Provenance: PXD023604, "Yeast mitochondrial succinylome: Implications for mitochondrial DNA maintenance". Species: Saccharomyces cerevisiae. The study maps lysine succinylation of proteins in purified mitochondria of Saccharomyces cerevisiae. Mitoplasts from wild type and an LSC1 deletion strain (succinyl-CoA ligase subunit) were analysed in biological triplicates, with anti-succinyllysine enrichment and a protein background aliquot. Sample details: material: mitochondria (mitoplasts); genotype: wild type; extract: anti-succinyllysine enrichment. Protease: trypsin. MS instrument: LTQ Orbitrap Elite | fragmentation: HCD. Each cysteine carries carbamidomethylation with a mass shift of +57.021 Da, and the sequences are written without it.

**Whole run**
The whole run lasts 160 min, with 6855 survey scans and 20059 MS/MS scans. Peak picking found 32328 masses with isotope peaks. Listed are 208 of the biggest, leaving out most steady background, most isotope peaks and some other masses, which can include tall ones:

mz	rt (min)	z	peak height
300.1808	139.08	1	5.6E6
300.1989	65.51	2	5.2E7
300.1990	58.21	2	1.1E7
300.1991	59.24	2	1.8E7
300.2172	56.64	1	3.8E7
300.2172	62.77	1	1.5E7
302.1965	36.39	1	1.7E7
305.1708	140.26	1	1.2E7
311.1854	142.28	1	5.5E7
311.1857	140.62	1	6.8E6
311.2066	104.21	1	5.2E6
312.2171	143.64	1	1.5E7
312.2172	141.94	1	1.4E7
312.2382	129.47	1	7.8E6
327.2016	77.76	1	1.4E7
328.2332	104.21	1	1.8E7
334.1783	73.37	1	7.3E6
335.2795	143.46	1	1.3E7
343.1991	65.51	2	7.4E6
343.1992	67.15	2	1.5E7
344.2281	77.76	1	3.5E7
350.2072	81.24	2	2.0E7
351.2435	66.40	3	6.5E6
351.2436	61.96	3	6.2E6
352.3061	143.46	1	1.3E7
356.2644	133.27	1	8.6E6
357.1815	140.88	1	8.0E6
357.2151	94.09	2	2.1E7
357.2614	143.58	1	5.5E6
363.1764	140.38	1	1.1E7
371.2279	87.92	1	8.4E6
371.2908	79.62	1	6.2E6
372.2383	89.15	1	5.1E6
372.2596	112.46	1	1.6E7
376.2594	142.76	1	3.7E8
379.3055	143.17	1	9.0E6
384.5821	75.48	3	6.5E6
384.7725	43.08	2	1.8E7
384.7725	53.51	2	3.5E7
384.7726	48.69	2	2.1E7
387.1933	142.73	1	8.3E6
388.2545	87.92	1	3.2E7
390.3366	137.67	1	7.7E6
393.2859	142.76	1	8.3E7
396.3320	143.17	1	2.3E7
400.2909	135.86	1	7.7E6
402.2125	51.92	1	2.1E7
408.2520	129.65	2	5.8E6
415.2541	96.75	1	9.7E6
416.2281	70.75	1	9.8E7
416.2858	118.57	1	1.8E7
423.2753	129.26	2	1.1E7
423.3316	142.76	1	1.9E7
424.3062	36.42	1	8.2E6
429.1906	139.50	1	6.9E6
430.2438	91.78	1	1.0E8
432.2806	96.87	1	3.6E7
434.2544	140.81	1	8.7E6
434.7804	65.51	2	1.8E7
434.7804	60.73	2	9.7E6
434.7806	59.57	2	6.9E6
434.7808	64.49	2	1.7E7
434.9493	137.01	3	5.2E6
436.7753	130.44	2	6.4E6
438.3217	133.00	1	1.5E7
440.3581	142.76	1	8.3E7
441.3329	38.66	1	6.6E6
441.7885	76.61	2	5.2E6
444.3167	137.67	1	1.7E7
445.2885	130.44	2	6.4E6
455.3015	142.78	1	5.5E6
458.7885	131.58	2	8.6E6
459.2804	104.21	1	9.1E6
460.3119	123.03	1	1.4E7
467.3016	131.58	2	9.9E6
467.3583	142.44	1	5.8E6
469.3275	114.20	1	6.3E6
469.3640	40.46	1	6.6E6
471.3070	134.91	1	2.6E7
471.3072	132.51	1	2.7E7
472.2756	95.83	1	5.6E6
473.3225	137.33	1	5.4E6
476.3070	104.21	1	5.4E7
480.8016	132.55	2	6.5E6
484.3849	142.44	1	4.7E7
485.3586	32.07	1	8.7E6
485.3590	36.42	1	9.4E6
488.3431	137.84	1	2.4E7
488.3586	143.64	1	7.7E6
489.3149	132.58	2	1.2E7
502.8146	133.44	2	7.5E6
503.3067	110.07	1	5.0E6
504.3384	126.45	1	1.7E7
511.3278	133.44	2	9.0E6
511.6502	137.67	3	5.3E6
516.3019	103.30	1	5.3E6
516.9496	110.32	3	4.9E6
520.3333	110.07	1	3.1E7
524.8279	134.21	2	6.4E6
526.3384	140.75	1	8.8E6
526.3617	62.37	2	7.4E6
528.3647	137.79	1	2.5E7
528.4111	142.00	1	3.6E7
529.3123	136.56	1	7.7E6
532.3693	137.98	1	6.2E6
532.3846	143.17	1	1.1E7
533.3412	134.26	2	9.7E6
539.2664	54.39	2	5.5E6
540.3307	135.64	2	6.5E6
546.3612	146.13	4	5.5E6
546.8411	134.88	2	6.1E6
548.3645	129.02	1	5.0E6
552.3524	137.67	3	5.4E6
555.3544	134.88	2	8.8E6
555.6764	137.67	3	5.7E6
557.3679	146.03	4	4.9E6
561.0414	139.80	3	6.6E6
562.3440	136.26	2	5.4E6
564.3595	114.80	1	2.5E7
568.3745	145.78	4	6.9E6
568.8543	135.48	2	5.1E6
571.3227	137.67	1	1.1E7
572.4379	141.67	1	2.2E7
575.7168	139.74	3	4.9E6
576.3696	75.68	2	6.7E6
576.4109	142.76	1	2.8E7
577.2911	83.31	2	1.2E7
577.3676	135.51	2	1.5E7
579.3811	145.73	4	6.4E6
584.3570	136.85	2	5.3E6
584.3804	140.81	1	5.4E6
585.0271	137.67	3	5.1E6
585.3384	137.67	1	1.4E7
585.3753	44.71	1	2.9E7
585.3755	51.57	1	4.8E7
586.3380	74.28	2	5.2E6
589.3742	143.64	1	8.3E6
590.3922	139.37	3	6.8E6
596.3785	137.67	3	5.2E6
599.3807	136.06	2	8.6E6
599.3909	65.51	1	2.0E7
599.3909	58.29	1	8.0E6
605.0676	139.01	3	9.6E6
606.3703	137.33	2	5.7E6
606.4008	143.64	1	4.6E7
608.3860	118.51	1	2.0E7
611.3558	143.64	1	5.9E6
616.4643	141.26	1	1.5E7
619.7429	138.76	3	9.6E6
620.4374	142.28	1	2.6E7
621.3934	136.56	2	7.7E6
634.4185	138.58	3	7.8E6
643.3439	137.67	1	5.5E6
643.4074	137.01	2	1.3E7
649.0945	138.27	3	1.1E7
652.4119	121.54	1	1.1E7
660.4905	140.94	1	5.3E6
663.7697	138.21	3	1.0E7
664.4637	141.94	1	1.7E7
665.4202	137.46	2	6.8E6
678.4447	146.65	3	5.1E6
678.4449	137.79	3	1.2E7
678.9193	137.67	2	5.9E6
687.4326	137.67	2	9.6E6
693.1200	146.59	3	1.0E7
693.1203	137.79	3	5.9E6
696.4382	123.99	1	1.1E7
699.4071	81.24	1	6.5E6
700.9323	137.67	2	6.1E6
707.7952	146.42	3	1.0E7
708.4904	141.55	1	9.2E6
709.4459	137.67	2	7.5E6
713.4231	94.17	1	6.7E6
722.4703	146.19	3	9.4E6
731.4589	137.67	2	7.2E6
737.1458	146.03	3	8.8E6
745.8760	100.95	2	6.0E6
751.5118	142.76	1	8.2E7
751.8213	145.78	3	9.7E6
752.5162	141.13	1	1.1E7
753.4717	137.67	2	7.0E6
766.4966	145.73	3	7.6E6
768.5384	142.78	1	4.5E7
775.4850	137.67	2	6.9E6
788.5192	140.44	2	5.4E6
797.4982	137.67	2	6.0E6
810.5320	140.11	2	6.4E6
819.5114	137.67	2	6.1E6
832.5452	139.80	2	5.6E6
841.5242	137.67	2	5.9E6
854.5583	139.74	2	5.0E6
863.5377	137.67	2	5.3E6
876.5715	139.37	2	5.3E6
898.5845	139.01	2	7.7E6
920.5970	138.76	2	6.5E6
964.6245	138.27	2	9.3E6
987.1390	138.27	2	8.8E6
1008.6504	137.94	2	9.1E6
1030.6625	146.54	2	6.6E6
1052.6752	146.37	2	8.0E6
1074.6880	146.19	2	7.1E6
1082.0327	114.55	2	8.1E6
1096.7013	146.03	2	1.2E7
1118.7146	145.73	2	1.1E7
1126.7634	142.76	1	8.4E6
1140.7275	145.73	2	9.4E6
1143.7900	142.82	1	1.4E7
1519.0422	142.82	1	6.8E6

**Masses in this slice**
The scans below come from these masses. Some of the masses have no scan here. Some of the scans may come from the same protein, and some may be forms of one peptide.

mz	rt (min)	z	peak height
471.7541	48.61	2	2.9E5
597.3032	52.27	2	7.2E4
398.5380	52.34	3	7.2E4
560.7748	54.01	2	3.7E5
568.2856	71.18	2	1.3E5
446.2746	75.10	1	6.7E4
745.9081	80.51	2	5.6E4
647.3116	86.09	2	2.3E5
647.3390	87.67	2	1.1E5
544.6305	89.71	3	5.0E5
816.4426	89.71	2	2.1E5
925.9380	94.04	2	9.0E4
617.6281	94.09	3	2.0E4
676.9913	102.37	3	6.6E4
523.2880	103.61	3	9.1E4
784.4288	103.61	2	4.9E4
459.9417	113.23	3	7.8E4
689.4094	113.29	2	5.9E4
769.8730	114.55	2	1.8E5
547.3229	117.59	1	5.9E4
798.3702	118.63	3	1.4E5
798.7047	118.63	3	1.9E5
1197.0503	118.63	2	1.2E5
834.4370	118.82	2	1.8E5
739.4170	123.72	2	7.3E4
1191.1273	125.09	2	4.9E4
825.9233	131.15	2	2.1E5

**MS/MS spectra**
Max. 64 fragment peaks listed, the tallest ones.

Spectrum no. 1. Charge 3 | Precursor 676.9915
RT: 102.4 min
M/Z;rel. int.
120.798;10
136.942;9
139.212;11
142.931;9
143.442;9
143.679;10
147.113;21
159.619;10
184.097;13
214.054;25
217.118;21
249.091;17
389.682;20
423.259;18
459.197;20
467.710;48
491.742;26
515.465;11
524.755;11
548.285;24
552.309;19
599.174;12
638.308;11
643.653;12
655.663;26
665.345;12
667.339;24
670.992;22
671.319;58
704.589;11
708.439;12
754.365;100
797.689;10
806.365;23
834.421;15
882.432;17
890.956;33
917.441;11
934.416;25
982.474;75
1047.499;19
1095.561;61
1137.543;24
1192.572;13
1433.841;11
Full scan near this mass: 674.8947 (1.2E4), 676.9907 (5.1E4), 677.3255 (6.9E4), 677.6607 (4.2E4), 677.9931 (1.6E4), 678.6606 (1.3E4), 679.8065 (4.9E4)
Interpreted peaks: {"147.113": "y1 +K", "423.259": "y3 +YL", "552.309": "y4 +E", "667.339": "y5 +D", "754.365": "y6 +S", "982.474": "y7 +K(+100.02)", "491.742": "y7++", "1095.561": "y8 +L", "548.285": "y8++", "890.956": "y13++", "249.091": "b2 +TM(+15.99)", "806.365": "b6", "934.416": "b7 +Q", "467.710": "b7++", "1047.499": "b8 +L", "638.308": "b9++ +K(+100.02)", "882.432": "y13-NH3++", "459.197": "b7-NH3++", "655.663": "precursor-CH4SO+++", "670.992": "precursor-H2O+++", "671.319": "precursor-NH3+++"}
Potential peptides:
  TM(+15.99)NKEWQLK(+100.02)SDEYLK (99%)
Protein: Cytochrome c oxidase subunit 5A, mitochondrial (COX5A, P00424)

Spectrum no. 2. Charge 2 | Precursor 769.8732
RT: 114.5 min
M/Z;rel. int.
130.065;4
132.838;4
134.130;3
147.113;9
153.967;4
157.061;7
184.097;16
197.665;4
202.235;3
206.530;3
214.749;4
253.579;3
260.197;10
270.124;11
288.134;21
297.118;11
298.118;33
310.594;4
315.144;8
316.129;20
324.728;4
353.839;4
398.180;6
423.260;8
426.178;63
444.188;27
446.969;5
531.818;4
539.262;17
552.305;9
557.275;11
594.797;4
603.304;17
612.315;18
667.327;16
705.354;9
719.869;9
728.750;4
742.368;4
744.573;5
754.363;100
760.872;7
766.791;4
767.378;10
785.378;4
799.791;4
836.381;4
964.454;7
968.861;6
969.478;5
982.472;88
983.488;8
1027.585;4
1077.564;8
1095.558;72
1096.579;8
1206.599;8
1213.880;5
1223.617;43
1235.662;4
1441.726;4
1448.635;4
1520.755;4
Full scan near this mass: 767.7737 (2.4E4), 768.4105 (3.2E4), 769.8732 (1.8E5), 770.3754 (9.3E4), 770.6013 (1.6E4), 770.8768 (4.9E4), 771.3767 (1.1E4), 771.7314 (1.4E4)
Against scan 1, the neutral mass is about 490.22 Da lighter. The peaks in common include that scan's y1, y3, y4, y5, y6, y7 and y8. Shifted by that mass: scan 1's b7 to 444.188 (b3 here), b8 to 557.275 (b4 here).
Interpreted peaks: {"147.113": "y1 +K", "260.197": "y2 +L", "423.260": "y3 +Y", "552.305": "y4 +E", "667.327": "y5 +D", "754.363": "y6 +S", "982.472": "y7 +K(+100.02)", "1095.558": "y8 +L", "1223.617": "y9 +Q", "612.315": "y9++", "705.354": "y10++ +W", "316.129": "b2 +EW", "444.188": "b3 +Q", "557.275": "b4 +L", "785.378": "b5 +K(+100.02)", "964.454": "y7-H2O", "1206.599": "y9-NH3", "603.304": "y9-H2O++", "298.118": "b2-H2O", "426.178": "b3-H2O", "539.262": "b4-H2O", "767.378": "b5-H2O", "288.134": "a2", "760.872": "precursor-H2O++", "315.144": "int(WQ)"}
Potential peptides:
  EWQLK(+100.02)SDEYLK (99%)
Protein: Cytochrome c oxidase subunit 5A, mitochondrial (COX5A, P00424) (or a close relative)

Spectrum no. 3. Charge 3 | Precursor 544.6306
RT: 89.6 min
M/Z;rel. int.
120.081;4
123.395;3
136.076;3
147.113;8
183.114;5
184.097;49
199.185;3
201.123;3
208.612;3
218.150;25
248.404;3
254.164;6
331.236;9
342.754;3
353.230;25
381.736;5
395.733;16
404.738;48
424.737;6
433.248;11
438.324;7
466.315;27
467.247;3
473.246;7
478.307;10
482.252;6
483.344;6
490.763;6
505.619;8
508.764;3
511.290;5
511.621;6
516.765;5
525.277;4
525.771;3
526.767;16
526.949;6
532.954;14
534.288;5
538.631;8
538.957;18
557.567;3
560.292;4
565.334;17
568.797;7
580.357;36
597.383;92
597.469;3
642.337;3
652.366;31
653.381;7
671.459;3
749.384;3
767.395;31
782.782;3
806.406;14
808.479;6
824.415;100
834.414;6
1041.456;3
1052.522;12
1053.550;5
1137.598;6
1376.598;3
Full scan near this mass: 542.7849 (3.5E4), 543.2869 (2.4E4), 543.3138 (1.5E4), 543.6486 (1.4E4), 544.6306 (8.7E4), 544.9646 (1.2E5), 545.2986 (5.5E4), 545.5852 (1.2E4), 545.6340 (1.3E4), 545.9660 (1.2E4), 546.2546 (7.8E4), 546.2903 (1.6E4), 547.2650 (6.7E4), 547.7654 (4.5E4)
Interpreted peaks: {"147.113": "y1 +K", "218.150": "y2 +A", "331.236": "y3 +I", "478.307": "y4 +F", "565.334": "y5 +S", "652.366": "y6 +S", "767.395": "y7 +D", "824.415": "y8 +G", "1052.522": "y9 +K(+100.02)", "526.767": "y9++", "254.164": "b2 +RP", "353.230": "b3 +V", "466.315": "b4 +L", "580.357": "b5 +N", "808.479": "b6 +K(+100.02)", "404.738": "b6++", "433.248": "b7++ +G", "490.763": "b8++ +D", "534.288": "b9++ +S", "201.123": "y2-NH3", "749.384": "y7-H2O", "806.406": "y8-H2O", "395.733": "b6-H2O++", "424.737": "b7-NH3++", "482.252": "b8-NH3++", "525.277": "b9-H2O++", "525.771": "b9-NH3++", "568.797": "b10-H2O++", "538.631": "precursor-H2O+++", "538.957": "precursor-NH3+++", "120.081": "immonium F"}
Potential peptides:
  RPVLNK(+100.02)GDSSFIAK (99%)
Protein: Cytochrome c oxidase subunit 5A, mitochondrial (COX5A, P00424)

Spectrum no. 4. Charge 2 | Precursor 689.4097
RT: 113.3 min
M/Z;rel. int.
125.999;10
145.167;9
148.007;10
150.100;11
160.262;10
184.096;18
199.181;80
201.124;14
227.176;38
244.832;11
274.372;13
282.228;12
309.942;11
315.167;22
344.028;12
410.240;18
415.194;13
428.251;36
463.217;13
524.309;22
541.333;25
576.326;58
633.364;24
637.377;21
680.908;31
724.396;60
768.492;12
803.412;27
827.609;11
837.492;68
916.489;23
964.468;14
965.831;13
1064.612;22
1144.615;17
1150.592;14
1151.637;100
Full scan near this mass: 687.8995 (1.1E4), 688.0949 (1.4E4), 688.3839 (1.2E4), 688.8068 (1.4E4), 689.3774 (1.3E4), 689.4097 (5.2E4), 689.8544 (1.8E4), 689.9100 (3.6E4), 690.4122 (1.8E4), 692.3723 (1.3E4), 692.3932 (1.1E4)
Interpreted peaks: {"637.377": "y5", "724.396": "y6 +S", "837.492": "y7 +L", "1064.612": "y9 +NL", "1151.637": "y10 +S", "576.326": "y10++", "227.176": "b2 +LL", "428.251": "b4 +SN", "541.333": "b5 +L", "410.240": "b4-H2O", "524.309": "b5-NH3", "199.181": "a2", "680.908": "precursor-NH3++", "201.124": "int(LS)", "315.167": "int(LSN)"}
Potential peptides:
  LLSNLLSTFNKK (99%)
Protein: MICOS complex subunit MIC60 (MIC60, P36112)

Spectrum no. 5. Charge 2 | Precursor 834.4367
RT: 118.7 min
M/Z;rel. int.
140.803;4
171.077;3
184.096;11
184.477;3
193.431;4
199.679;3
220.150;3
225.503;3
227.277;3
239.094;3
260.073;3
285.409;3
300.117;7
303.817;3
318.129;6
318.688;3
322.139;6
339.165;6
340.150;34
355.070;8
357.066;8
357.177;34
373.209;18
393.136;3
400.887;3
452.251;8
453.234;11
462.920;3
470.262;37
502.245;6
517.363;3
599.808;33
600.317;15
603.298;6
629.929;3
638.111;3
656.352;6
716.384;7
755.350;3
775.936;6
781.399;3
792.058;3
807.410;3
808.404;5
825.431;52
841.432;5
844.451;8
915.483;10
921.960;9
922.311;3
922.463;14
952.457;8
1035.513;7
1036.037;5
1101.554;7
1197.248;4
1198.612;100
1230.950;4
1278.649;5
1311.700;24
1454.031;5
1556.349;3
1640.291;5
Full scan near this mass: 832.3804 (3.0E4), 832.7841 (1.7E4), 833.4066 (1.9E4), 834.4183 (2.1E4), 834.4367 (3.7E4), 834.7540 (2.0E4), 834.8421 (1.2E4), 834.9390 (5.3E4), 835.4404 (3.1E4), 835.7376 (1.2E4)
Interpreted peaks: {"373.209": "y3 +PEK", "603.298": "y5 +TE", "716.384": "y6 +L", "844.451": "y7 +Q", "915.483": "y8 +A", "1101.554": "y9 +W", "1198.612": "y10 +P", "599.808": "y10++", "1311.700": "y11 +L", "656.352": "y11++", "357.177": "b2 +QK(+100.02)", "470.262": "b3 +L", "339.165": "b2-H2O", "340.150": "b2-NH3", "452.251": "b3-H2O", "453.234": "b3-NH3", "807.410": "b6-NH3", "1278.649": "b10-NH3", "825.431": "precursor-H2O++"}
Potential peptides:
  QK(+100.02)LPWAQLTEPEK (99%)
Protein: Cytochrome c oxidase subunit 5A, mitochondrial (COX5A, P00424)

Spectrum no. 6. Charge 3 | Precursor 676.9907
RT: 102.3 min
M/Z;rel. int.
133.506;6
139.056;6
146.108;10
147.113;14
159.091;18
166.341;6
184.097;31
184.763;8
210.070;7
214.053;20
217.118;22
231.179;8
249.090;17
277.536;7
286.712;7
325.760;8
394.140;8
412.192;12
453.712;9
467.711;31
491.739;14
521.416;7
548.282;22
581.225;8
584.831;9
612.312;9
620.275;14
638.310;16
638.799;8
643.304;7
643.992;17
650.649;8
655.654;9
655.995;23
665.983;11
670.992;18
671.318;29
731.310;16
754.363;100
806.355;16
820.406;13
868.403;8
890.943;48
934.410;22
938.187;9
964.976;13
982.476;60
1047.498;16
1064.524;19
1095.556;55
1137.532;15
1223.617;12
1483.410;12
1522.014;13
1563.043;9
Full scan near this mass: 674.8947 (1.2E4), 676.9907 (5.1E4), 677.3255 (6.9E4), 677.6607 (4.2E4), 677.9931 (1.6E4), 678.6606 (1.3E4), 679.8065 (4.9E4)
The same precursor as scan 1 and at about the same time. Recurring here: scan 1's b9++, y1, y6, y7, y7++, y8, y8++ and y13++.
Interpreted peaks: {"147.113": "y1 +K", "754.363": "y6", "982.476": "y7 +K(+100.02)", "491.739": "y7++", "1095.556": "y8 +L", "548.282": "y8++", "1223.617": "y9 +Q", "612.312": "y9++", "890.943": "y13++", "249.090": "b2 +TM(+15.99)", "620.275": "b5 +NKE", "806.355": "b6 +W", "934.410": "b7 +Q", "467.711": "b7++", "1047.498": "b8 +L", "638.310": "b9++ +K(+100.02)", "670.992": "precursor-H2O+++", "671.318": "precursor-NH3+++", "159.091": "immonium W"}
Potential peptides:
  TM(+15.99)NKEWQLK(+100.02)SDEYLK (99%)
Protein: Cytochrome c oxidase subunit 5A, mitochondrial (COX5A, P00424)

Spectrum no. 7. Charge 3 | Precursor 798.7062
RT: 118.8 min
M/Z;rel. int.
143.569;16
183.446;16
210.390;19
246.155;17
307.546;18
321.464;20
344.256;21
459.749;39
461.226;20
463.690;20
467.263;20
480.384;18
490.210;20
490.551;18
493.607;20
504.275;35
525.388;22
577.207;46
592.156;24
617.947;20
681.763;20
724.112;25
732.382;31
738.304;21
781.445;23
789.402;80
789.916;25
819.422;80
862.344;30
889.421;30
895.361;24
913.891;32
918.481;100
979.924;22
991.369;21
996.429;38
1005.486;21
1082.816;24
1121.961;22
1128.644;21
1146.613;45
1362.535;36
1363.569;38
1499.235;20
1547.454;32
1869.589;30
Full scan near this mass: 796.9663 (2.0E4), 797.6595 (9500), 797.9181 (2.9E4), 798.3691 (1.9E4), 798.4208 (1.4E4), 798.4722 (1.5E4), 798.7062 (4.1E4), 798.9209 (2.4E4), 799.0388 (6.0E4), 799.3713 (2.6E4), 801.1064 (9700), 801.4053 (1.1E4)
Interpreted peaks: {"504.275": "y4", "732.382": "y5 +K(+100.02)", "819.422": "y6 +S", "918.481": "y7 +V", "459.749": "y7++", "1146.613": "y9 +DI", "577.207": "b4", "862.344": "b7 +PST", "991.369": "b8 +E", "1362.535": "b11 +QQD"}
Potential peptides:
  WENM(+15.99)PSTEQQDIVSK(+100.02)LSER selected as M+1 (90%)
Protein: Cytochrome c oxidase subunit 5A, mitochondrial (COX5A, P00424)

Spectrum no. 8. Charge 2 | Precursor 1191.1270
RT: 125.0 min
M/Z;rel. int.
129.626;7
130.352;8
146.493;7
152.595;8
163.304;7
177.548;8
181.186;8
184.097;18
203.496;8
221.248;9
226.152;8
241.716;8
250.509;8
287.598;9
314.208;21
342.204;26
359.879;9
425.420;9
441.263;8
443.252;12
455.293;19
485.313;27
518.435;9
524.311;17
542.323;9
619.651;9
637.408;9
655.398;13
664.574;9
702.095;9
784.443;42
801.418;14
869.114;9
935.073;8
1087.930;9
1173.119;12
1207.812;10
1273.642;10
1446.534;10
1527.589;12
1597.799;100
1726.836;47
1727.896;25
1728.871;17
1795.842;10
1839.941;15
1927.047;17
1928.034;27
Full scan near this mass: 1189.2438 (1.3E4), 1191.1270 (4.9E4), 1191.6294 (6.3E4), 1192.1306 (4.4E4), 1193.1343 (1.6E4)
Interpreted peaks: {"485.313": "y4", "801.418": "y7 +NSD", "1273.642": "y11", "1597.799": "y14 +PLN", "1726.836": "y15 +E", "1839.941": "y16 +L", "342.204": "b2 +K(+100.02)I", "455.293": "b3 +L", "542.323": "b4 +S", "655.398": "b5 +L", "784.443": "b6 +E", "524.311": "b4-H2O", "637.408": "b5-H2O", "314.208": "a2", "443.252": "int(LSLE)"}
Potential peptides:
  K(+100.02)ILSLEPLNIETENSDPQLK (90%)
Protein: MICOS complex subunit MIC60 (MIC60, P36112)

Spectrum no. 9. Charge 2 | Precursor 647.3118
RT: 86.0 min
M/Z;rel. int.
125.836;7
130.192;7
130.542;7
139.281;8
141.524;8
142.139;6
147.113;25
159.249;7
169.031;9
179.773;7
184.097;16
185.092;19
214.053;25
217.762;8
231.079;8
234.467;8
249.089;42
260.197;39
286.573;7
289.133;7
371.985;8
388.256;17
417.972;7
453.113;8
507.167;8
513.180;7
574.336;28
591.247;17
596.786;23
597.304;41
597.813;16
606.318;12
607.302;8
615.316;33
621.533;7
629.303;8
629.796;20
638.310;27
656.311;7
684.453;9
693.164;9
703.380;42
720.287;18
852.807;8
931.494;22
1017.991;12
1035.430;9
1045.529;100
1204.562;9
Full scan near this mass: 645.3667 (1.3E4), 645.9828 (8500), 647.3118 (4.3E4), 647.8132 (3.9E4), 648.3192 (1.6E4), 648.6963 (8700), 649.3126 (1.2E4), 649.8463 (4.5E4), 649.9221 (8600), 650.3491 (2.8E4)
Interpreted peaks: {"147.113": "y1 +K", "260.197": "y2 +L", "388.256": "y3 +Q", "574.336": "y4 +W", "703.380": "y5 +E", "931.494": "y6 +K(+100.02)", "1045.529": "y7 +N", "596.786": "y8++ +M(+15.99)", "249.089": "b2 +TM(+15.99)", "591.247": "b4 +NK(+100.02)", "720.287": "b5 +E", "185.092": "b2-CH4SO", "231.079": "b2-H2O", "615.316": "precursor-CH4SO++", "638.310": "precursor-H2O++"}
Potential peptides:
  TM(+15.99)NK(+100.02)EWQLK (99%)
Protein: Cytochrome c oxidase subunit 5A, mitochondrial (COX5A, P00424)

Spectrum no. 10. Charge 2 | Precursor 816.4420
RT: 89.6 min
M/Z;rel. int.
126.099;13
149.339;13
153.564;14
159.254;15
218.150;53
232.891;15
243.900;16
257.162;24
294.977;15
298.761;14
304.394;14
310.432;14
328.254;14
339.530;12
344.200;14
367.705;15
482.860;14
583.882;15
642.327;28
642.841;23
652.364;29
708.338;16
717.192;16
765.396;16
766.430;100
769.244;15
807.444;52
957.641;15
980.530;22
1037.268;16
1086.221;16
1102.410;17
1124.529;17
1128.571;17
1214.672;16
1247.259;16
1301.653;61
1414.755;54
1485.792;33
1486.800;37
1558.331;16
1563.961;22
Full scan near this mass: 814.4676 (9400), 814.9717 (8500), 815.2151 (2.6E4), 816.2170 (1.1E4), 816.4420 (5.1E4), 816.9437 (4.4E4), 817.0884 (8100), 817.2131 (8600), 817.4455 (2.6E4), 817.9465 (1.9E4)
Interpreted peaks: {"218.150": "y2 +AK", "652.364": "y6", "980.530": "b8", "1301.653": "b11 +SSF", "1414.755": "b12 +I", "1485.792": "b13 +A", "642.327": "b11-H2O++", "807.444": "precursor-H2O++", "1486.800": "b13 13C"}
Potential peptides:
  RPVLNK(+100.02)GDSSFIAK (90%)
Protein: Cytochrome c oxidase subunit 5A, mitochondrial (COX5A, P00424)

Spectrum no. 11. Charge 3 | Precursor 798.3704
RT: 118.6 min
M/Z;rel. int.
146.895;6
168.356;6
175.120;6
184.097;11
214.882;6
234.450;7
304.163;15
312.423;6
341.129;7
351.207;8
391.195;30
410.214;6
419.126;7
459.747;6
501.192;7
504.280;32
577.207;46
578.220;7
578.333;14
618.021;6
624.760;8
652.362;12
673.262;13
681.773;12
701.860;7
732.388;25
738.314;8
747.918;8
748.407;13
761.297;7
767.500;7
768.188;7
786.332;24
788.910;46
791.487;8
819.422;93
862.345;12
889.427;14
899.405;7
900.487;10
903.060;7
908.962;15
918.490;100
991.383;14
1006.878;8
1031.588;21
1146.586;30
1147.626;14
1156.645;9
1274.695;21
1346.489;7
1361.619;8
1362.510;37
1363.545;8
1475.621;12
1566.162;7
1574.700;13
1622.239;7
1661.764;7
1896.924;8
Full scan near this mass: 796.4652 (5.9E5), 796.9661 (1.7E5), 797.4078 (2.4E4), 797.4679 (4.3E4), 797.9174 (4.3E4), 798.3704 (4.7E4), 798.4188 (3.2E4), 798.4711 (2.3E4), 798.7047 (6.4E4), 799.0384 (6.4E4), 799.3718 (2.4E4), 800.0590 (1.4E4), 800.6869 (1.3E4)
Interpreted peaks: {"175.120": "y1 +R", "304.163": "y2 +E", "391.195": "y3 +S", "504.280": "y4 +L", "732.388": "y5 +K(+100.02)", "819.422": "y6 +S", "410.214": "y6++", "918.490": "y7 +V", "459.747": "y7++", "1031.588": "y8 +I", "1146.586": "y9 +D", "701.860": "y11++ +QQ", "908.962": "y15++", "577.207": "b4", "761.297": "b6 +PS", "862.345": "b7 +T", "991.383": "b8 +E", "1362.510": "b11 +QQD", "1475.621": "b12 +I", "1574.700": "b13 +V", "900.487": "y7-H2O", "501.192": "int(EQQD)"}
Potential peptides:
  WENM(+15.99)PSTEQQDIVSK(+100.02)LSER (98%)
Protein: Cytochrome c oxidase subunit 5A, mitochondrial (COX5A, P00424)

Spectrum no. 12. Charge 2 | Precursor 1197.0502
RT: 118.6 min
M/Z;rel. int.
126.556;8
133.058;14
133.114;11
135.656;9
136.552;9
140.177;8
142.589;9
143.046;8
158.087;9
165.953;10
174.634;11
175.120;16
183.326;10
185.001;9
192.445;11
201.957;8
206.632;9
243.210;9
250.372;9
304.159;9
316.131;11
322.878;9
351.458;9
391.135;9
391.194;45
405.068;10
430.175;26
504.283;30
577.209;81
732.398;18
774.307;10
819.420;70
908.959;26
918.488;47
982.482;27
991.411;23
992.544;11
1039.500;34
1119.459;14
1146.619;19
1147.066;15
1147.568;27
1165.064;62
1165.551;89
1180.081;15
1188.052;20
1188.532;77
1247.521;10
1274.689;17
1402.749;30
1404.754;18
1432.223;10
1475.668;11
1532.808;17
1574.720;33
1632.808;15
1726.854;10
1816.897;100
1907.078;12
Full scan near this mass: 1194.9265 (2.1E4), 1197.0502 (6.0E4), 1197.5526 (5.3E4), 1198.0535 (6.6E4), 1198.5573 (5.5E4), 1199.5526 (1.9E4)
The same neutral mass as scan 11, in a different charge state and at about the same time. Recurring here: scan 11's y1, y2, y3, y4, y5, y6, y7 and y15++.
Interpreted peaks: {"175.120": "y1 +R", "304.159": "y2 +E", "391.194": "y3 +S", "504.283": "y4 +L", "732.398": "y5 +K(+100.02)", "819.420": "y6 +S", "918.488": "y7 +V", "1146.619": "y9 +DI", "1274.689": "y10 +Q", "1402.749": "y11 +Q", "1632.808": "y13 +TE", "1816.897": "y15 +PS", "908.959": "y15++", "982.482": "y16++ +M(+15.99)", "1039.500": "y17++ +N", "316.131": "b2 +WE", "430.175": "b3 +N", "577.209": "b4 +M(+15.99)", "1119.459": "b9", "1247.521": "b10 +Q", "1165.064": "precursor-CH4SO++", "1188.052": "precursor-H2O++", "1188.532": "precursor-NH3++"}
Potential peptides:
  WENM(+15.99)PSTEQQDIVSK(+100.02)LSER (99%)
Protein: Cytochrome c oxidase subunit 5A, mitochondrial (COX5A, P00424)

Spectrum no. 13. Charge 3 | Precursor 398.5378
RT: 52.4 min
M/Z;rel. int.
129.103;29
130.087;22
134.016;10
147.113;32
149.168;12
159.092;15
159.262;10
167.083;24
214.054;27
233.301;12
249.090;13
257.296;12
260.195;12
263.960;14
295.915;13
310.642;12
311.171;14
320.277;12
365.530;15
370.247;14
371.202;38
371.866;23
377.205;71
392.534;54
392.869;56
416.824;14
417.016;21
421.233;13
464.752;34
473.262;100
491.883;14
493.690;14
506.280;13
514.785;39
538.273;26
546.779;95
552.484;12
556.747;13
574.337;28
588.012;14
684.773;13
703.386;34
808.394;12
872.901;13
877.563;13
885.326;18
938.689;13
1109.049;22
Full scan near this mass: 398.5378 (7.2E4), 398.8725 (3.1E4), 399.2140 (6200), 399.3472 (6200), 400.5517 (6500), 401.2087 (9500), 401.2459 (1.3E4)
Compared with scan 9, the neutral mass is about 100.02 Da lighter. The peaks in common include that scan's b2, y1, y2, y4 and y5. Shifted by that mass, divided by the ion's charge: scan 9's y8++ to 546.779.
Interpreted peaks: {"147.113": "y1 +K", "260.195": "y2 +L", "574.337": "y4 +WQ", "703.386": "y5 +E", "473.262": "y7++ +NK", "546.779": "y8++ +M(+15.99)", "249.090": "b2 +TM(+15.99)", "310.642": "b5++ +NKE", "129.103": "y1-H2O", "130.087": "y1-NH3", "370.247": "y3-H2O", "464.752": "y7-NH3++", "514.785": "y8-CH4SO++", "538.273": "y8-NH3++", "377.205": "precursor-CH4SO+++", "392.534": "precursor-H2O+++", "392.869": "precursor-NH3+++", "159.092": "immonium W"}
Potential peptides:
  TM(+15.99)NKEWQLK (99%)
Protein: Cytochrome c oxidase subunit 5A, mitochondrial (COX5A, P00424)

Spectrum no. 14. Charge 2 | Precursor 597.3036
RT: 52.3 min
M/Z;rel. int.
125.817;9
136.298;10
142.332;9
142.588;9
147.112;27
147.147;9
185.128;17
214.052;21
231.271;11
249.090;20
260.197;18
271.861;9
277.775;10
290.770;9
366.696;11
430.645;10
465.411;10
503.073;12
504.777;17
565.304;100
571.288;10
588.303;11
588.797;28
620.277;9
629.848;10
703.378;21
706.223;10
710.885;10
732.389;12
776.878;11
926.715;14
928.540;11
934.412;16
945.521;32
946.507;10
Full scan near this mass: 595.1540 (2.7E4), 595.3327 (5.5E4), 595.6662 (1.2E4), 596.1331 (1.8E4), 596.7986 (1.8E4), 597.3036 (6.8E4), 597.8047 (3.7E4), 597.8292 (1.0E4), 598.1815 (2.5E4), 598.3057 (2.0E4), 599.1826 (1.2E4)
The same neutral mass as scan 13, at another charge and at about the same time. The peaks in common include scan 13's b2, y1, y2 and y5.
Interpreted peaks: {"147.112": "y1 +K", "260.197": "y2 +L", "703.378": "y5 +EWQ", "945.521": "y7 +NK", "249.090": "b2 +TM(+15.99)", "620.277": "b5 +NKE", "934.412": "b7 +WQ", "565.304": "precursor-CH4SO++", "588.303": "precursor-H2O++", "588.797": "precursor-NH3++"}
Potential peptides:
  TM(+15.99)NKEWQLK (99%)
Protein: Cytochrome c oxidase subunit 5A, mitochondrial (COX5A, P00424)

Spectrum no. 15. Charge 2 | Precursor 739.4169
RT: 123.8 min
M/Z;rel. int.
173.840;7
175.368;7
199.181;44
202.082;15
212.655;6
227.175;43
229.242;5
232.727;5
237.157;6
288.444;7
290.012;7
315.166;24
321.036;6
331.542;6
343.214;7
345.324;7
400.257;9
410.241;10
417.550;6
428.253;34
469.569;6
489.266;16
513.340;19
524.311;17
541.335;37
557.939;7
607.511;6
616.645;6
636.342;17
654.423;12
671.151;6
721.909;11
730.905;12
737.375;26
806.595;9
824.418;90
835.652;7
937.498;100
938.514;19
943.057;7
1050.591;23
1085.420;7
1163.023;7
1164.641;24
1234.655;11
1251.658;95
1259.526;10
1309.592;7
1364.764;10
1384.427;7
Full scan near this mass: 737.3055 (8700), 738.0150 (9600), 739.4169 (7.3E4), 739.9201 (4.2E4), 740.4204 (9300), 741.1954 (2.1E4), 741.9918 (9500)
Against scan 4, this peptide measures about 100.01 Da heavier. The peaks in common include that scan's b2, b4 and b5. Shifted by that mass: scan 4's y5 to 737.375, y6 to 824.418, y7 to 937.498, y9 to 1164.641, y10 to 1251.658.
Interpreted peaks: {"489.266": "y3 +NK(+100.02)K", "636.342": "y4 +F", "737.375": "y5 +T", "824.418": "y6 +S", "937.498": "y7 +L", "1050.591": "y8 +L", "1164.641": "y9 +N", "1251.658": "y10 +S", "1364.764": "y11 +L", "227.175": "b2 +LL", "428.253": "b4 +SN", "541.335": "b5 +L", "654.423": "b6 +L", "1234.655": "y10-NH3", "410.241": "b4-H2O", "524.311": "b5-NH3", "199.181": "a2", "400.257": "a4", "513.340": "a5", "730.905": "precursor-NH3++", "202.082": "int(SN)", "315.166": "int(LSN)"}
Potential peptides:
  LLSNLLSTFNK(+100.02)K (75%)
  LLSNLLSTFNKK(+100.02) (20%)
Same sequence; the site is what is uncertain.
Protein: MICOS complex subunit MIC60 (MIC60, P36112)

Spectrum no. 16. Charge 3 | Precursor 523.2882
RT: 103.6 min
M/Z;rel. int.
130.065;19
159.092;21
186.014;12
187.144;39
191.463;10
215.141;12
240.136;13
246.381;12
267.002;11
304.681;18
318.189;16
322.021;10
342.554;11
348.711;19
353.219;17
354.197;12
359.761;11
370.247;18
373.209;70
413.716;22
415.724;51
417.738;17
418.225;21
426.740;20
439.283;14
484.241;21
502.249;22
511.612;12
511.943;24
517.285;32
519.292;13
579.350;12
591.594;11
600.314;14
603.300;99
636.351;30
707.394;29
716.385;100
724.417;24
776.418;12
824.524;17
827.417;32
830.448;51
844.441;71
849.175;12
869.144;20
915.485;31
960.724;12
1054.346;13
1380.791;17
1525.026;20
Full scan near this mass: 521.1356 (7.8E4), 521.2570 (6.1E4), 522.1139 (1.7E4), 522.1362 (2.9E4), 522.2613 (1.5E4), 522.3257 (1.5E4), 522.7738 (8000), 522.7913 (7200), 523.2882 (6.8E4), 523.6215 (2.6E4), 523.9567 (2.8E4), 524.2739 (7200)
Against scan 5, the neutral mass is about 100.02 Da lighter. Recurring here: scan 5's y3, y5, y6, y7 and y8. Shifted by that mass: that scan's b3 to 370.247.
Interpreted peaks: {"373.209": "y3 +PEK", "502.249": "y4 +E", "603.300": "y5 +T", "716.385": "y6 +L", "844.441": "y7 +Q", "915.485": "y8 +A", "370.247": "b3 +QKL", "724.417": "b6 +PWA", "426.740": "b7++ +Q", "484.241": "y4-H2O", "827.417": "y7-NH3", "413.716": "y7-H2O++", "240.136": "b2-NH3", "353.219": "b3-NH3", "636.351": "b5-NH3", "318.189": "b5-H2O++", "707.394": "b6-NH3", "354.197": "b6-NH3++", "417.738": "b7-H2O++", "418.225": "b7-NH3++", "517.285": "precursor-H2O+++", "187.144": "int(LT-CO)", "215.141": "int(LT)", "159.092": "immonium W"}
Potential peptides:
  QKLPWAQLTEPEK (99%)
Protein: Cytochrome c oxidase subunit 5A, mitochondrial (COX5A, P00424)

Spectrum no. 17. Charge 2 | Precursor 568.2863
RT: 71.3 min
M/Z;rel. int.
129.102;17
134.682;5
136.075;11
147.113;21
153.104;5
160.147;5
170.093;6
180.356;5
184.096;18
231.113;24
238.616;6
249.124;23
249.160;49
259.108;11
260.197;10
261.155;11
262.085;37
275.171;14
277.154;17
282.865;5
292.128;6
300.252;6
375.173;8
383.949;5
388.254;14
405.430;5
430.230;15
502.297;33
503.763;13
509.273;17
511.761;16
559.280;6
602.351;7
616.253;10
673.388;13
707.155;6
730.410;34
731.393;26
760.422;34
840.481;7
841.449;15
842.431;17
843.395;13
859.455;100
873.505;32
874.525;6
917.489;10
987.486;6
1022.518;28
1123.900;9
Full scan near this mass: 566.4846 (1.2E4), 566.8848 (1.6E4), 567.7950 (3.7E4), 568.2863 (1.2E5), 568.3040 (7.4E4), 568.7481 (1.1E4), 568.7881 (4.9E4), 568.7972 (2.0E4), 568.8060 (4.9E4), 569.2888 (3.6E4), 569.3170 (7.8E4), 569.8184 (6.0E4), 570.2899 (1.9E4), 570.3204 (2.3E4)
Interpreted peaks: {"147.113": "y1 +K", "275.171": "y2 +Q", "388.254": "y3 +L", "502.297": "y4 +N", "730.410": "y5 +K(+100.02)", "859.455": "y6 +E", "430.230": "y6++", "503.763": "y7++ +F", "129.102": "y1-H2O", "841.449": "y6-H2O", "842.431": "y6-NH3", "259.108": "b2-H2O", "843.395": "b6-H2O", "249.124": "a2", "559.280": "precursor-H2O++"}
Potential peptides:
  EFEK(+100.02)NLQK (99%)
Protein: MICOS complex subunit MIC60 (MIC60, P36112)

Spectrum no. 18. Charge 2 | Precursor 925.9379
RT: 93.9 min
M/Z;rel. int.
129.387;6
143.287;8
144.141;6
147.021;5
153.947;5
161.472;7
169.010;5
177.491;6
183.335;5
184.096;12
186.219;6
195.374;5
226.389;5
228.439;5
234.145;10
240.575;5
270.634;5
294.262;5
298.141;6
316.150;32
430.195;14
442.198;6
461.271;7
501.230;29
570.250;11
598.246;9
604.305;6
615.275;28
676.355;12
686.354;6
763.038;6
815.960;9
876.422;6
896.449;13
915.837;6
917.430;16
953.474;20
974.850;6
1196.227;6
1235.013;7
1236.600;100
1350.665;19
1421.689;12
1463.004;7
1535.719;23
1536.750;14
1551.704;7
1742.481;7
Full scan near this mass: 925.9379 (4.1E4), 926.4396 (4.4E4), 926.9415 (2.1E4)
Interpreted peaks: {"234.145": "y2 +SK", "461.271": "y4 +VQ", "676.355": "y6 +SQ", "896.449": "y8 +GY", "953.474": "y9 +G", "1236.600": "y11 +PW", "1350.665": "y12 +N", "1421.689": "y13 +A", "1535.719": "y14 +N", "316.150": "b2 +SK(+100.02)", "430.195": "b3 +N", "501.230": "b4 +A", "615.275": "b5 +N", "298.141": "b2-H2O", "598.246": "b5-NH3", "917.430": "precursor-NH3++"}
Potential peptides:
  SK(+100.02)NANPWGGYSQVQSK (99%)
Protein: Cytochrome c oxidase subunit 5A, mitochondrial (COX5A, P00424) (or a close relative)

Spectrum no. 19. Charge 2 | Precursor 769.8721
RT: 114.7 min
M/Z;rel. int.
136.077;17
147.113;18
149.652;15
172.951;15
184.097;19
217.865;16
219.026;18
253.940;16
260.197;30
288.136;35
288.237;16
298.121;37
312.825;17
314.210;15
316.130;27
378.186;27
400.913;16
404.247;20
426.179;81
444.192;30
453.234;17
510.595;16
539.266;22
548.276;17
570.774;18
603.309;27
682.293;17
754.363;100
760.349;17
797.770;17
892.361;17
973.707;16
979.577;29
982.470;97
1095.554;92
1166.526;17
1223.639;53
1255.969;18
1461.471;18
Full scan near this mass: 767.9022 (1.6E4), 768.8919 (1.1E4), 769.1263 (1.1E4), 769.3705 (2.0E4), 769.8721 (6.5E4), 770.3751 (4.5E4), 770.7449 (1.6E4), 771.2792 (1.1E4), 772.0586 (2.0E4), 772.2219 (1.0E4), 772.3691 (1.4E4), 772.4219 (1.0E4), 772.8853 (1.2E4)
Same precursor as scan 2 and at about the same time. Recurring here: scan 2's b2, b3, y1, y2, y6, y7, y8 and y9.
Interpreted peaks: {"147.113": "y1 +K", "260.197": "y2 +L", "754.363": "y6", "982.470": "y7 +K(+100.02)", "1095.554": "y8 +L", "548.276": "y8++", "1223.639": "y9 +Q", "316.130": "b2 +EW", "444.192": "b3 +Q", "603.309": "y9-H2O++", "298.121": "b2-H2O", "426.179": "b3-H2O", "539.266": "b4-H2O", "288.136": "a2", "136.077": "immonium Y"}
Potential peptides:
  EWQLK(+100.02)SDEYLK (99%)
Protein: Cytochrome c oxidase subunit 5A, mitochondrial (COX5A, P00424) (or a close relative)

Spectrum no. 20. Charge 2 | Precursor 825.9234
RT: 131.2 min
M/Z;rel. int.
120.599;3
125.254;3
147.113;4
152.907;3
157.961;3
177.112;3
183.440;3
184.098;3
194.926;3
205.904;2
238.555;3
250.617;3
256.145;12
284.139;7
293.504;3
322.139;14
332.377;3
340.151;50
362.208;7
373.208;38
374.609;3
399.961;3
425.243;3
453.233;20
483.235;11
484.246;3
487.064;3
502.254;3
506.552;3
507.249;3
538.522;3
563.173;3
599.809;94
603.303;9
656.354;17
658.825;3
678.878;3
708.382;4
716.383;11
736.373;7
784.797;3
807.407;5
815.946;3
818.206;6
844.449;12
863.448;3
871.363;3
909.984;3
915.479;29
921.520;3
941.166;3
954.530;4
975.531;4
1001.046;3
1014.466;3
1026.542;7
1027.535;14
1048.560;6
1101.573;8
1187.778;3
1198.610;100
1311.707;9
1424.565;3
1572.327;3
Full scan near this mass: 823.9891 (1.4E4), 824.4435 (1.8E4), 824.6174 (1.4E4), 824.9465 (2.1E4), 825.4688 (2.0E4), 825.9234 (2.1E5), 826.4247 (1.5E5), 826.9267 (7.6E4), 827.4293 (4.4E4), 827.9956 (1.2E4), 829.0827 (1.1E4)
Relative to scan 5, this peptide measures about 17.03 Da lighter. Shared peaks include that scan's y6, y7, y8, y9, y10, y10++, y11 and y11++. Moved by the same mass: scan 5's b2 to 340.151, b3 to 453.233.
Interpreted peaks: {"147.113": "y1 +K", "373.208": "y3 +PE", "502.254": "y4 +E", "603.303": "y5 +T", "716.383": "y6 +L", "844.449": "y7 +Q", "915.479": "y8 +A", "1101.573": "y9 +W", "1198.610": "y10 +P", "599.809": "y10++", "1311.707": "y11 +L", "656.354": "y11++", "340.151": "b2 +(-17.03)-QK(+100.02)", "453.233": "b3 +L", "736.373": "b5 +PW", "807.407": "b6 +A", "1048.560": "b8 +QL", "484.246": "y4-H2O", "322.139": "b2-H2O", "425.243": "a3", "256.145": "int(PW-CO)", "284.139": "int(PW)", "483.235": "int(PWAQ)"}
Potential peptides:
  (-17.03)-QK(+100.02)LPWAQLTEPEK (99%)
Protein: Cytochrome c oxidase subunit 5A, mitochondrial (COX5A, P00424)

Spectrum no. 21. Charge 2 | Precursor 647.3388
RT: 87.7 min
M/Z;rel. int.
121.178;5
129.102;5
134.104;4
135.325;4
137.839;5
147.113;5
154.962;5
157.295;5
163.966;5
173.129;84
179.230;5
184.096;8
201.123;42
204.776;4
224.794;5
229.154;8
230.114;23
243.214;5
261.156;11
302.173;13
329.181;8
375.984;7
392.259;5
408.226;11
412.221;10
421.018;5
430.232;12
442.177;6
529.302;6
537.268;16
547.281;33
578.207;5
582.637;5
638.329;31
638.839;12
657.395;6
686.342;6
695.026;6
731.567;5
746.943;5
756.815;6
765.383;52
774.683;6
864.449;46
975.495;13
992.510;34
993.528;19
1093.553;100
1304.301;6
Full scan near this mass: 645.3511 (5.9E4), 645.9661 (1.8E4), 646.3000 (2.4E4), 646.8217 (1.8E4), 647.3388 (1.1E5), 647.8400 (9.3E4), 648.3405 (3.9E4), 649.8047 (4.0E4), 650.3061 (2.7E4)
Interpreted peaks: {"147.113": "y1 +K", "261.156": "y2 +N", "408.226": "y3 +F", "537.268": "y4 +E", "765.383": "y5 +K(+100.02)", "864.449": "y6 +V", "992.510": "y7 +Q", "1093.553": "y8 +T", "547.281": "y8++", "201.123": "b2 +SI", "302.173": "b3 +T", "430.232": "b4 +Q", "529.302": "b5 +V", "129.102": "y1-H2O", "412.221": "b4-H2O", "173.129": "a2", "638.329": "precursor-H2O++", "230.114": "int(TQ)", "329.181": "int(TQV)"}
Potential peptides:
  SITQVK(+100.02)EFNK (90%)
Protein: MICOS complex subunit MIC60 (MIC60, P36112)

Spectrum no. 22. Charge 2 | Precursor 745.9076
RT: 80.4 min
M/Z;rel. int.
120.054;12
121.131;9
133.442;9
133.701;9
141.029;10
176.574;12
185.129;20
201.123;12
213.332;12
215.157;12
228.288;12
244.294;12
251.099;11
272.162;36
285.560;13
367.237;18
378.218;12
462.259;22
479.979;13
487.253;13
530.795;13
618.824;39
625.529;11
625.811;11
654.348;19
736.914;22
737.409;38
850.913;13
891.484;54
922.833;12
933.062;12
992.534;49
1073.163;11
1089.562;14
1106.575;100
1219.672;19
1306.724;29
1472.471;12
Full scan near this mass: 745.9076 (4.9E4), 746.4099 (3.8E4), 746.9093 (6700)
Interpreted peaks: {"462.259": "y3 +SK(+100.02)K", "891.484": "y8", "992.534": "y9 +T", "1106.575": "y10 +N", "1219.672": "y11 +I", "185.129": "b2 +LA", "272.162": "b3 +S", "367.237": "b4-H2O", "201.123": "int(SI)"}
Potential peptides:
  LASINTGTTVASK(+100.02)K (35%)
  LASINTGTTVASKK(+100.02) (5%)
Same sequence; the site is what is uncertain.
Protein: MICOS complex subunit MIC60 (MIC60, P36112), if the peptide is right

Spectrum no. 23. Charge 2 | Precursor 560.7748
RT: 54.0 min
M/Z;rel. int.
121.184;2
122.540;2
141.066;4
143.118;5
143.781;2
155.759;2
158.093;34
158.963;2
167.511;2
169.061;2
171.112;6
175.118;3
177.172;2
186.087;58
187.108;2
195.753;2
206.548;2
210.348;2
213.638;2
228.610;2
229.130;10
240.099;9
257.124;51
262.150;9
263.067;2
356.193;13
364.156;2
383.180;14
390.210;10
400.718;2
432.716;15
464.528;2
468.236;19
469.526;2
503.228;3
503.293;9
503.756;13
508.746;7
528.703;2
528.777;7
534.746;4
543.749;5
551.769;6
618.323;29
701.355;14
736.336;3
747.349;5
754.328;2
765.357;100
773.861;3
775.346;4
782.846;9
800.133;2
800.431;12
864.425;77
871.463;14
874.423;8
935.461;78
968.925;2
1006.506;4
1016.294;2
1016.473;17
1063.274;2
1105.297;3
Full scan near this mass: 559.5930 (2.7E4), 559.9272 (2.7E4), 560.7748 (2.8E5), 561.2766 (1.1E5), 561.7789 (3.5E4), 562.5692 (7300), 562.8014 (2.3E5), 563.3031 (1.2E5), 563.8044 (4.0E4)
Interpreted peaks: {"175.118": "y1 +R", "262.150": "y2 +S", "390.210": "y3 +Q", "503.293": "y4 +L", "618.323": "y5 +D", "765.357": "y6 +M(+15.99)", "383.180": "y6++", "864.425": "y7 +V", "432.716": "y7++", "935.461": "y8 +A", "468.236": "y8++", "1006.506": "y9 +A", "503.756": "y9++", "186.087": "b2 +NA", "257.124": "b3 +A", "356.193": "b4 +V", "503.228": "b5 +M(+15.99)", "701.355": "y6-CH4SO", "747.349": "y6-H2O", "800.431": "y7-CH4SO", "400.718": "y7-CH4SO++", "871.463": "y8-CH4SO", "169.061": "b2-NH3", "240.099": "b3-NH3", "158.093": "a2", "229.130": "a3", "528.777": "precursor-CH4SO++", "551.769": "precursor-H2O++", "143.118": "int(AV-CO)", "171.112": "int(AV)"}
Potential peptides:
  NAAVM(+15.99)DLQSR (99%)
Protein: Cytochrome c oxidase subunit 5A, mitochondrial (COX5A, P00424)

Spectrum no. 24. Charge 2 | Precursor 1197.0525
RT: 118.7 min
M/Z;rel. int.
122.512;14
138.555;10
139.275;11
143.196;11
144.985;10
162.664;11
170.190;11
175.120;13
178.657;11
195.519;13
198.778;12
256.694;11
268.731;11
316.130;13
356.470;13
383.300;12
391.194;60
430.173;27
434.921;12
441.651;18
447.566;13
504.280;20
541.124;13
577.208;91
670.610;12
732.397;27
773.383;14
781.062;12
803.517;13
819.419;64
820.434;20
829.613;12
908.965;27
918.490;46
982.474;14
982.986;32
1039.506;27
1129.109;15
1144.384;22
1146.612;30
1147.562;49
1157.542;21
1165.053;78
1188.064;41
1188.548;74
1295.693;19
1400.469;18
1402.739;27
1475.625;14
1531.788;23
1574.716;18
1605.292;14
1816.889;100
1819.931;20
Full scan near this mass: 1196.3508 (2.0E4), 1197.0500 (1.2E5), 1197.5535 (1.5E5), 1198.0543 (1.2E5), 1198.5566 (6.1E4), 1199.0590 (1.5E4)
The same neutral mass as scan 11, at another charge and at about the same time. Recurring here: scan 11's y1, y3, y4, y5, y6, y7, y9 and y15++.
Interpreted peaks: {"175.120": "y1 +R", "391.194": "y3 +SE", "504.280": "y4 +L", "732.397": "y5 +K(+100.02)", "819.419": "y6 +S", "918.490": "y7 +V", "1146.612": "y9 +DI", "1402.739": "y11 +QQ", "1531.788": "y12 +E", "1816.889": "y15 +PST", "908.965": "y15++", "982.474": "y16++ +M(+15.99)", "1039.506": "y17++ +N", "316.130": "b2 +WE", "430.173": "b3 +N", "577.208": "b4 +M(+15.99)", "1475.625": "b12", "1574.716": "b13 +V", "1165.053": "precursor-CH4SO++", "1188.064": "precursor-H2O++", "1188.548": "precursor-NH3++"}
Potential peptides:
  WENM(+15.99)PSTEQQDIVSK(+100.02)LSER (99%)
Protein: Cytochrome c oxidase subunit 5A, mitochondrial (COX5A, P00424)

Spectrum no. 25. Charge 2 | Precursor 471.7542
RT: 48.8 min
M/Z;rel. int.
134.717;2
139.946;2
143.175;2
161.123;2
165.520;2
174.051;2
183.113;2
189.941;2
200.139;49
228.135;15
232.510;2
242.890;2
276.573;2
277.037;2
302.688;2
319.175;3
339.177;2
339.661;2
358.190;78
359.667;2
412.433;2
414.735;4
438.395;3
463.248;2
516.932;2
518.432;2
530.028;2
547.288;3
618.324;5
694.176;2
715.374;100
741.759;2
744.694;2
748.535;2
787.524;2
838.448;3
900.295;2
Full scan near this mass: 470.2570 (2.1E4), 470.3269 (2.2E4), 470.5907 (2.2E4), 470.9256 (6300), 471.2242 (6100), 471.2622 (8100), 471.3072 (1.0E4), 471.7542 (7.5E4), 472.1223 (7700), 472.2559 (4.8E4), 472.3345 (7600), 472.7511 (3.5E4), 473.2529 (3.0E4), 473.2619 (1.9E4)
Interpreted peaks: {"319.175": "y3 +SGR", "618.324": "y6 +PTT", "715.374": "y7 +P", "358.190": "y7++", "414.735": "y8++ +L", "228.135": "b2 +NL", "200.139": "a2", "463.248": "precursor-NH3++"}
Potential peptides:
  NLPPTTSGR (75%)
Protein: 1-phosphatidylinositol 3-phosphate 5-kinase FAB1 (FAB1, P34756), if the peptide is right

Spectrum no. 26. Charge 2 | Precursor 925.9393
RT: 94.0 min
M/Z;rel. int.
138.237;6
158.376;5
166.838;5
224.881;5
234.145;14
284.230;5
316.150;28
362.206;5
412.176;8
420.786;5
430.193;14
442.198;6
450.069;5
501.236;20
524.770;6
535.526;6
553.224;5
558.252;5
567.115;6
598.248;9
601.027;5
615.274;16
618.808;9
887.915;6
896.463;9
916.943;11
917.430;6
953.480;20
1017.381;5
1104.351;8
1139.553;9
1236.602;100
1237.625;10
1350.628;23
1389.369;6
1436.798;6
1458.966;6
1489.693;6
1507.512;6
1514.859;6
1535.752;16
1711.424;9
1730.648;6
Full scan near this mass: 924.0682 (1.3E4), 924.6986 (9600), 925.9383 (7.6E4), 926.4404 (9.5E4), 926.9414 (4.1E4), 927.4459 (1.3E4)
The same precursor as scan 18 and at about the same time. The peaks in common include that scan's b3, b4, b5, y2, y8, y9, y11 and y14.
Interpreted peaks: {"234.145": "y2 +SK", "362.206": "y3 +Q", "896.463": "y8", "953.480": "y9 +G", "1139.553": "y10 +W", "1236.602": "y11 +P", "618.808": "y11++", "1350.628": "y12 +N", "1535.752": "y14 +NA", "316.150": "b2 +SK(+100.02)", "430.193": "b3 +N", "501.236": "b4 +A", "615.274": "b5 +N", "1489.693": "b13", "412.176": "b3-H2O", "598.248": "b5-NH3", "916.943": "precursor-H2O++", "917.430": "precursor-NH3++"}
Potential peptides:
  SK(+100.02)NANPWGGYSQVQSK (99%)
Protein: Cytochrome c oxidase subunit 5A, mitochondrial (COX5A, P00424) (or a close relative)

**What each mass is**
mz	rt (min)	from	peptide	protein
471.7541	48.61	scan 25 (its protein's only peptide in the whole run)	NLPPTTSGR (uncertain)	FAB1, if the peptide is right (rests on one peptide)
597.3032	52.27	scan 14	TM(+15.99)NKEWQLK	COX5A
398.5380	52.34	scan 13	TM(+15.99)NKEWQLK	COX5A
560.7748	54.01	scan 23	NAAVM(+15.99)DLQSR	COX5A
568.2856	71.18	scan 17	EFEK(+100.02)NLQK	MIC60
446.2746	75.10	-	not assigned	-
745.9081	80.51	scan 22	LASINTGTTVASK(+100.02)K (only a guess)	MIC60, if the peptide is right
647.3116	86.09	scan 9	TM(+15.99)NK(+100.02)EWQLK	COX5A
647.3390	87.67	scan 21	SITQVK(+100.02)EFNK	MIC60
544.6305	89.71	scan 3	RPVLNK(+100.02)GDSSFIAK	COX5A
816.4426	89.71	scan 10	RPVLNK(+100.02)GDSSFIAK	COX5A
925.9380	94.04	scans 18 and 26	SK(+100.02)NANPWGGYSQVQSK	COX5A (or a close relative)
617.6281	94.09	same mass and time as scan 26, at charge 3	SK(+100.02)NANPWGGYSQVQSK	COX5A (or a close relative)
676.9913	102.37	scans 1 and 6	TM(+15.99)NKEWQLK(+100.02)SDEYLK	COX5A
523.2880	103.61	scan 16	QKLPWAQLTEPEK	COX5A
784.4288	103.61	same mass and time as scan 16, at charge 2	QKLPWAQLTEPEK	COX5A
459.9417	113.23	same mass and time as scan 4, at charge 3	LLSNLLSTFNKK	MIC60
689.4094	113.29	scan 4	LLSNLLSTFNKK	MIC60
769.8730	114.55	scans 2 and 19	EWQLK(+100.02)SDEYLK	COX5A (or a close relative)
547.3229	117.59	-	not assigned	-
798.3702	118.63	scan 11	WENM(+15.99)PSTEQQDIVSK(+100.02)LSER	COX5A
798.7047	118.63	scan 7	WENM(+15.99)PSTEQQDIVSK(+100.02)LSER selected as M+1	COX5A
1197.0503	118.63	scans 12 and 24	WENM(+15.99)PSTEQQDIVSK(+100.02)LSER	COX5A
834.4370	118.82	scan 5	QK(+100.02)LPWAQLTEPEK	COX5A
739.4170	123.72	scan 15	LLSNLLSTFNK(+100.02)K (site uncertain)	MIC60
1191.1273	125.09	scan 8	K(+100.02)ILSLEPLNIETENSDPQLK	MIC60
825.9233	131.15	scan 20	(-17.03)-QK(+100.02)LPWAQLTEPEK	COX5A

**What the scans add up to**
- Scans 1, 2, 3, 5, 6, 7, 9, 10, 11, 12, 13, 14, 16, 18, 19, 20, 23, 24 and 26: 8 peptides of Cytochrome c oxidase subunit 5A, mitochondrial (COX5A, P00424). These scans cover residues 28-69, 84-97 and 123-153 of its 153 residues. 2 of the peptides could also come from a close relative.
- Scans 4, 8, 15, 17 and 21: 4 peptides of MICOS complex subunit MIC60 (MIC60, P36112). These scans cover residues 128-147, 222-229, 273-282 and 359-370 of its 540 residues. Scan 22 may belong here too.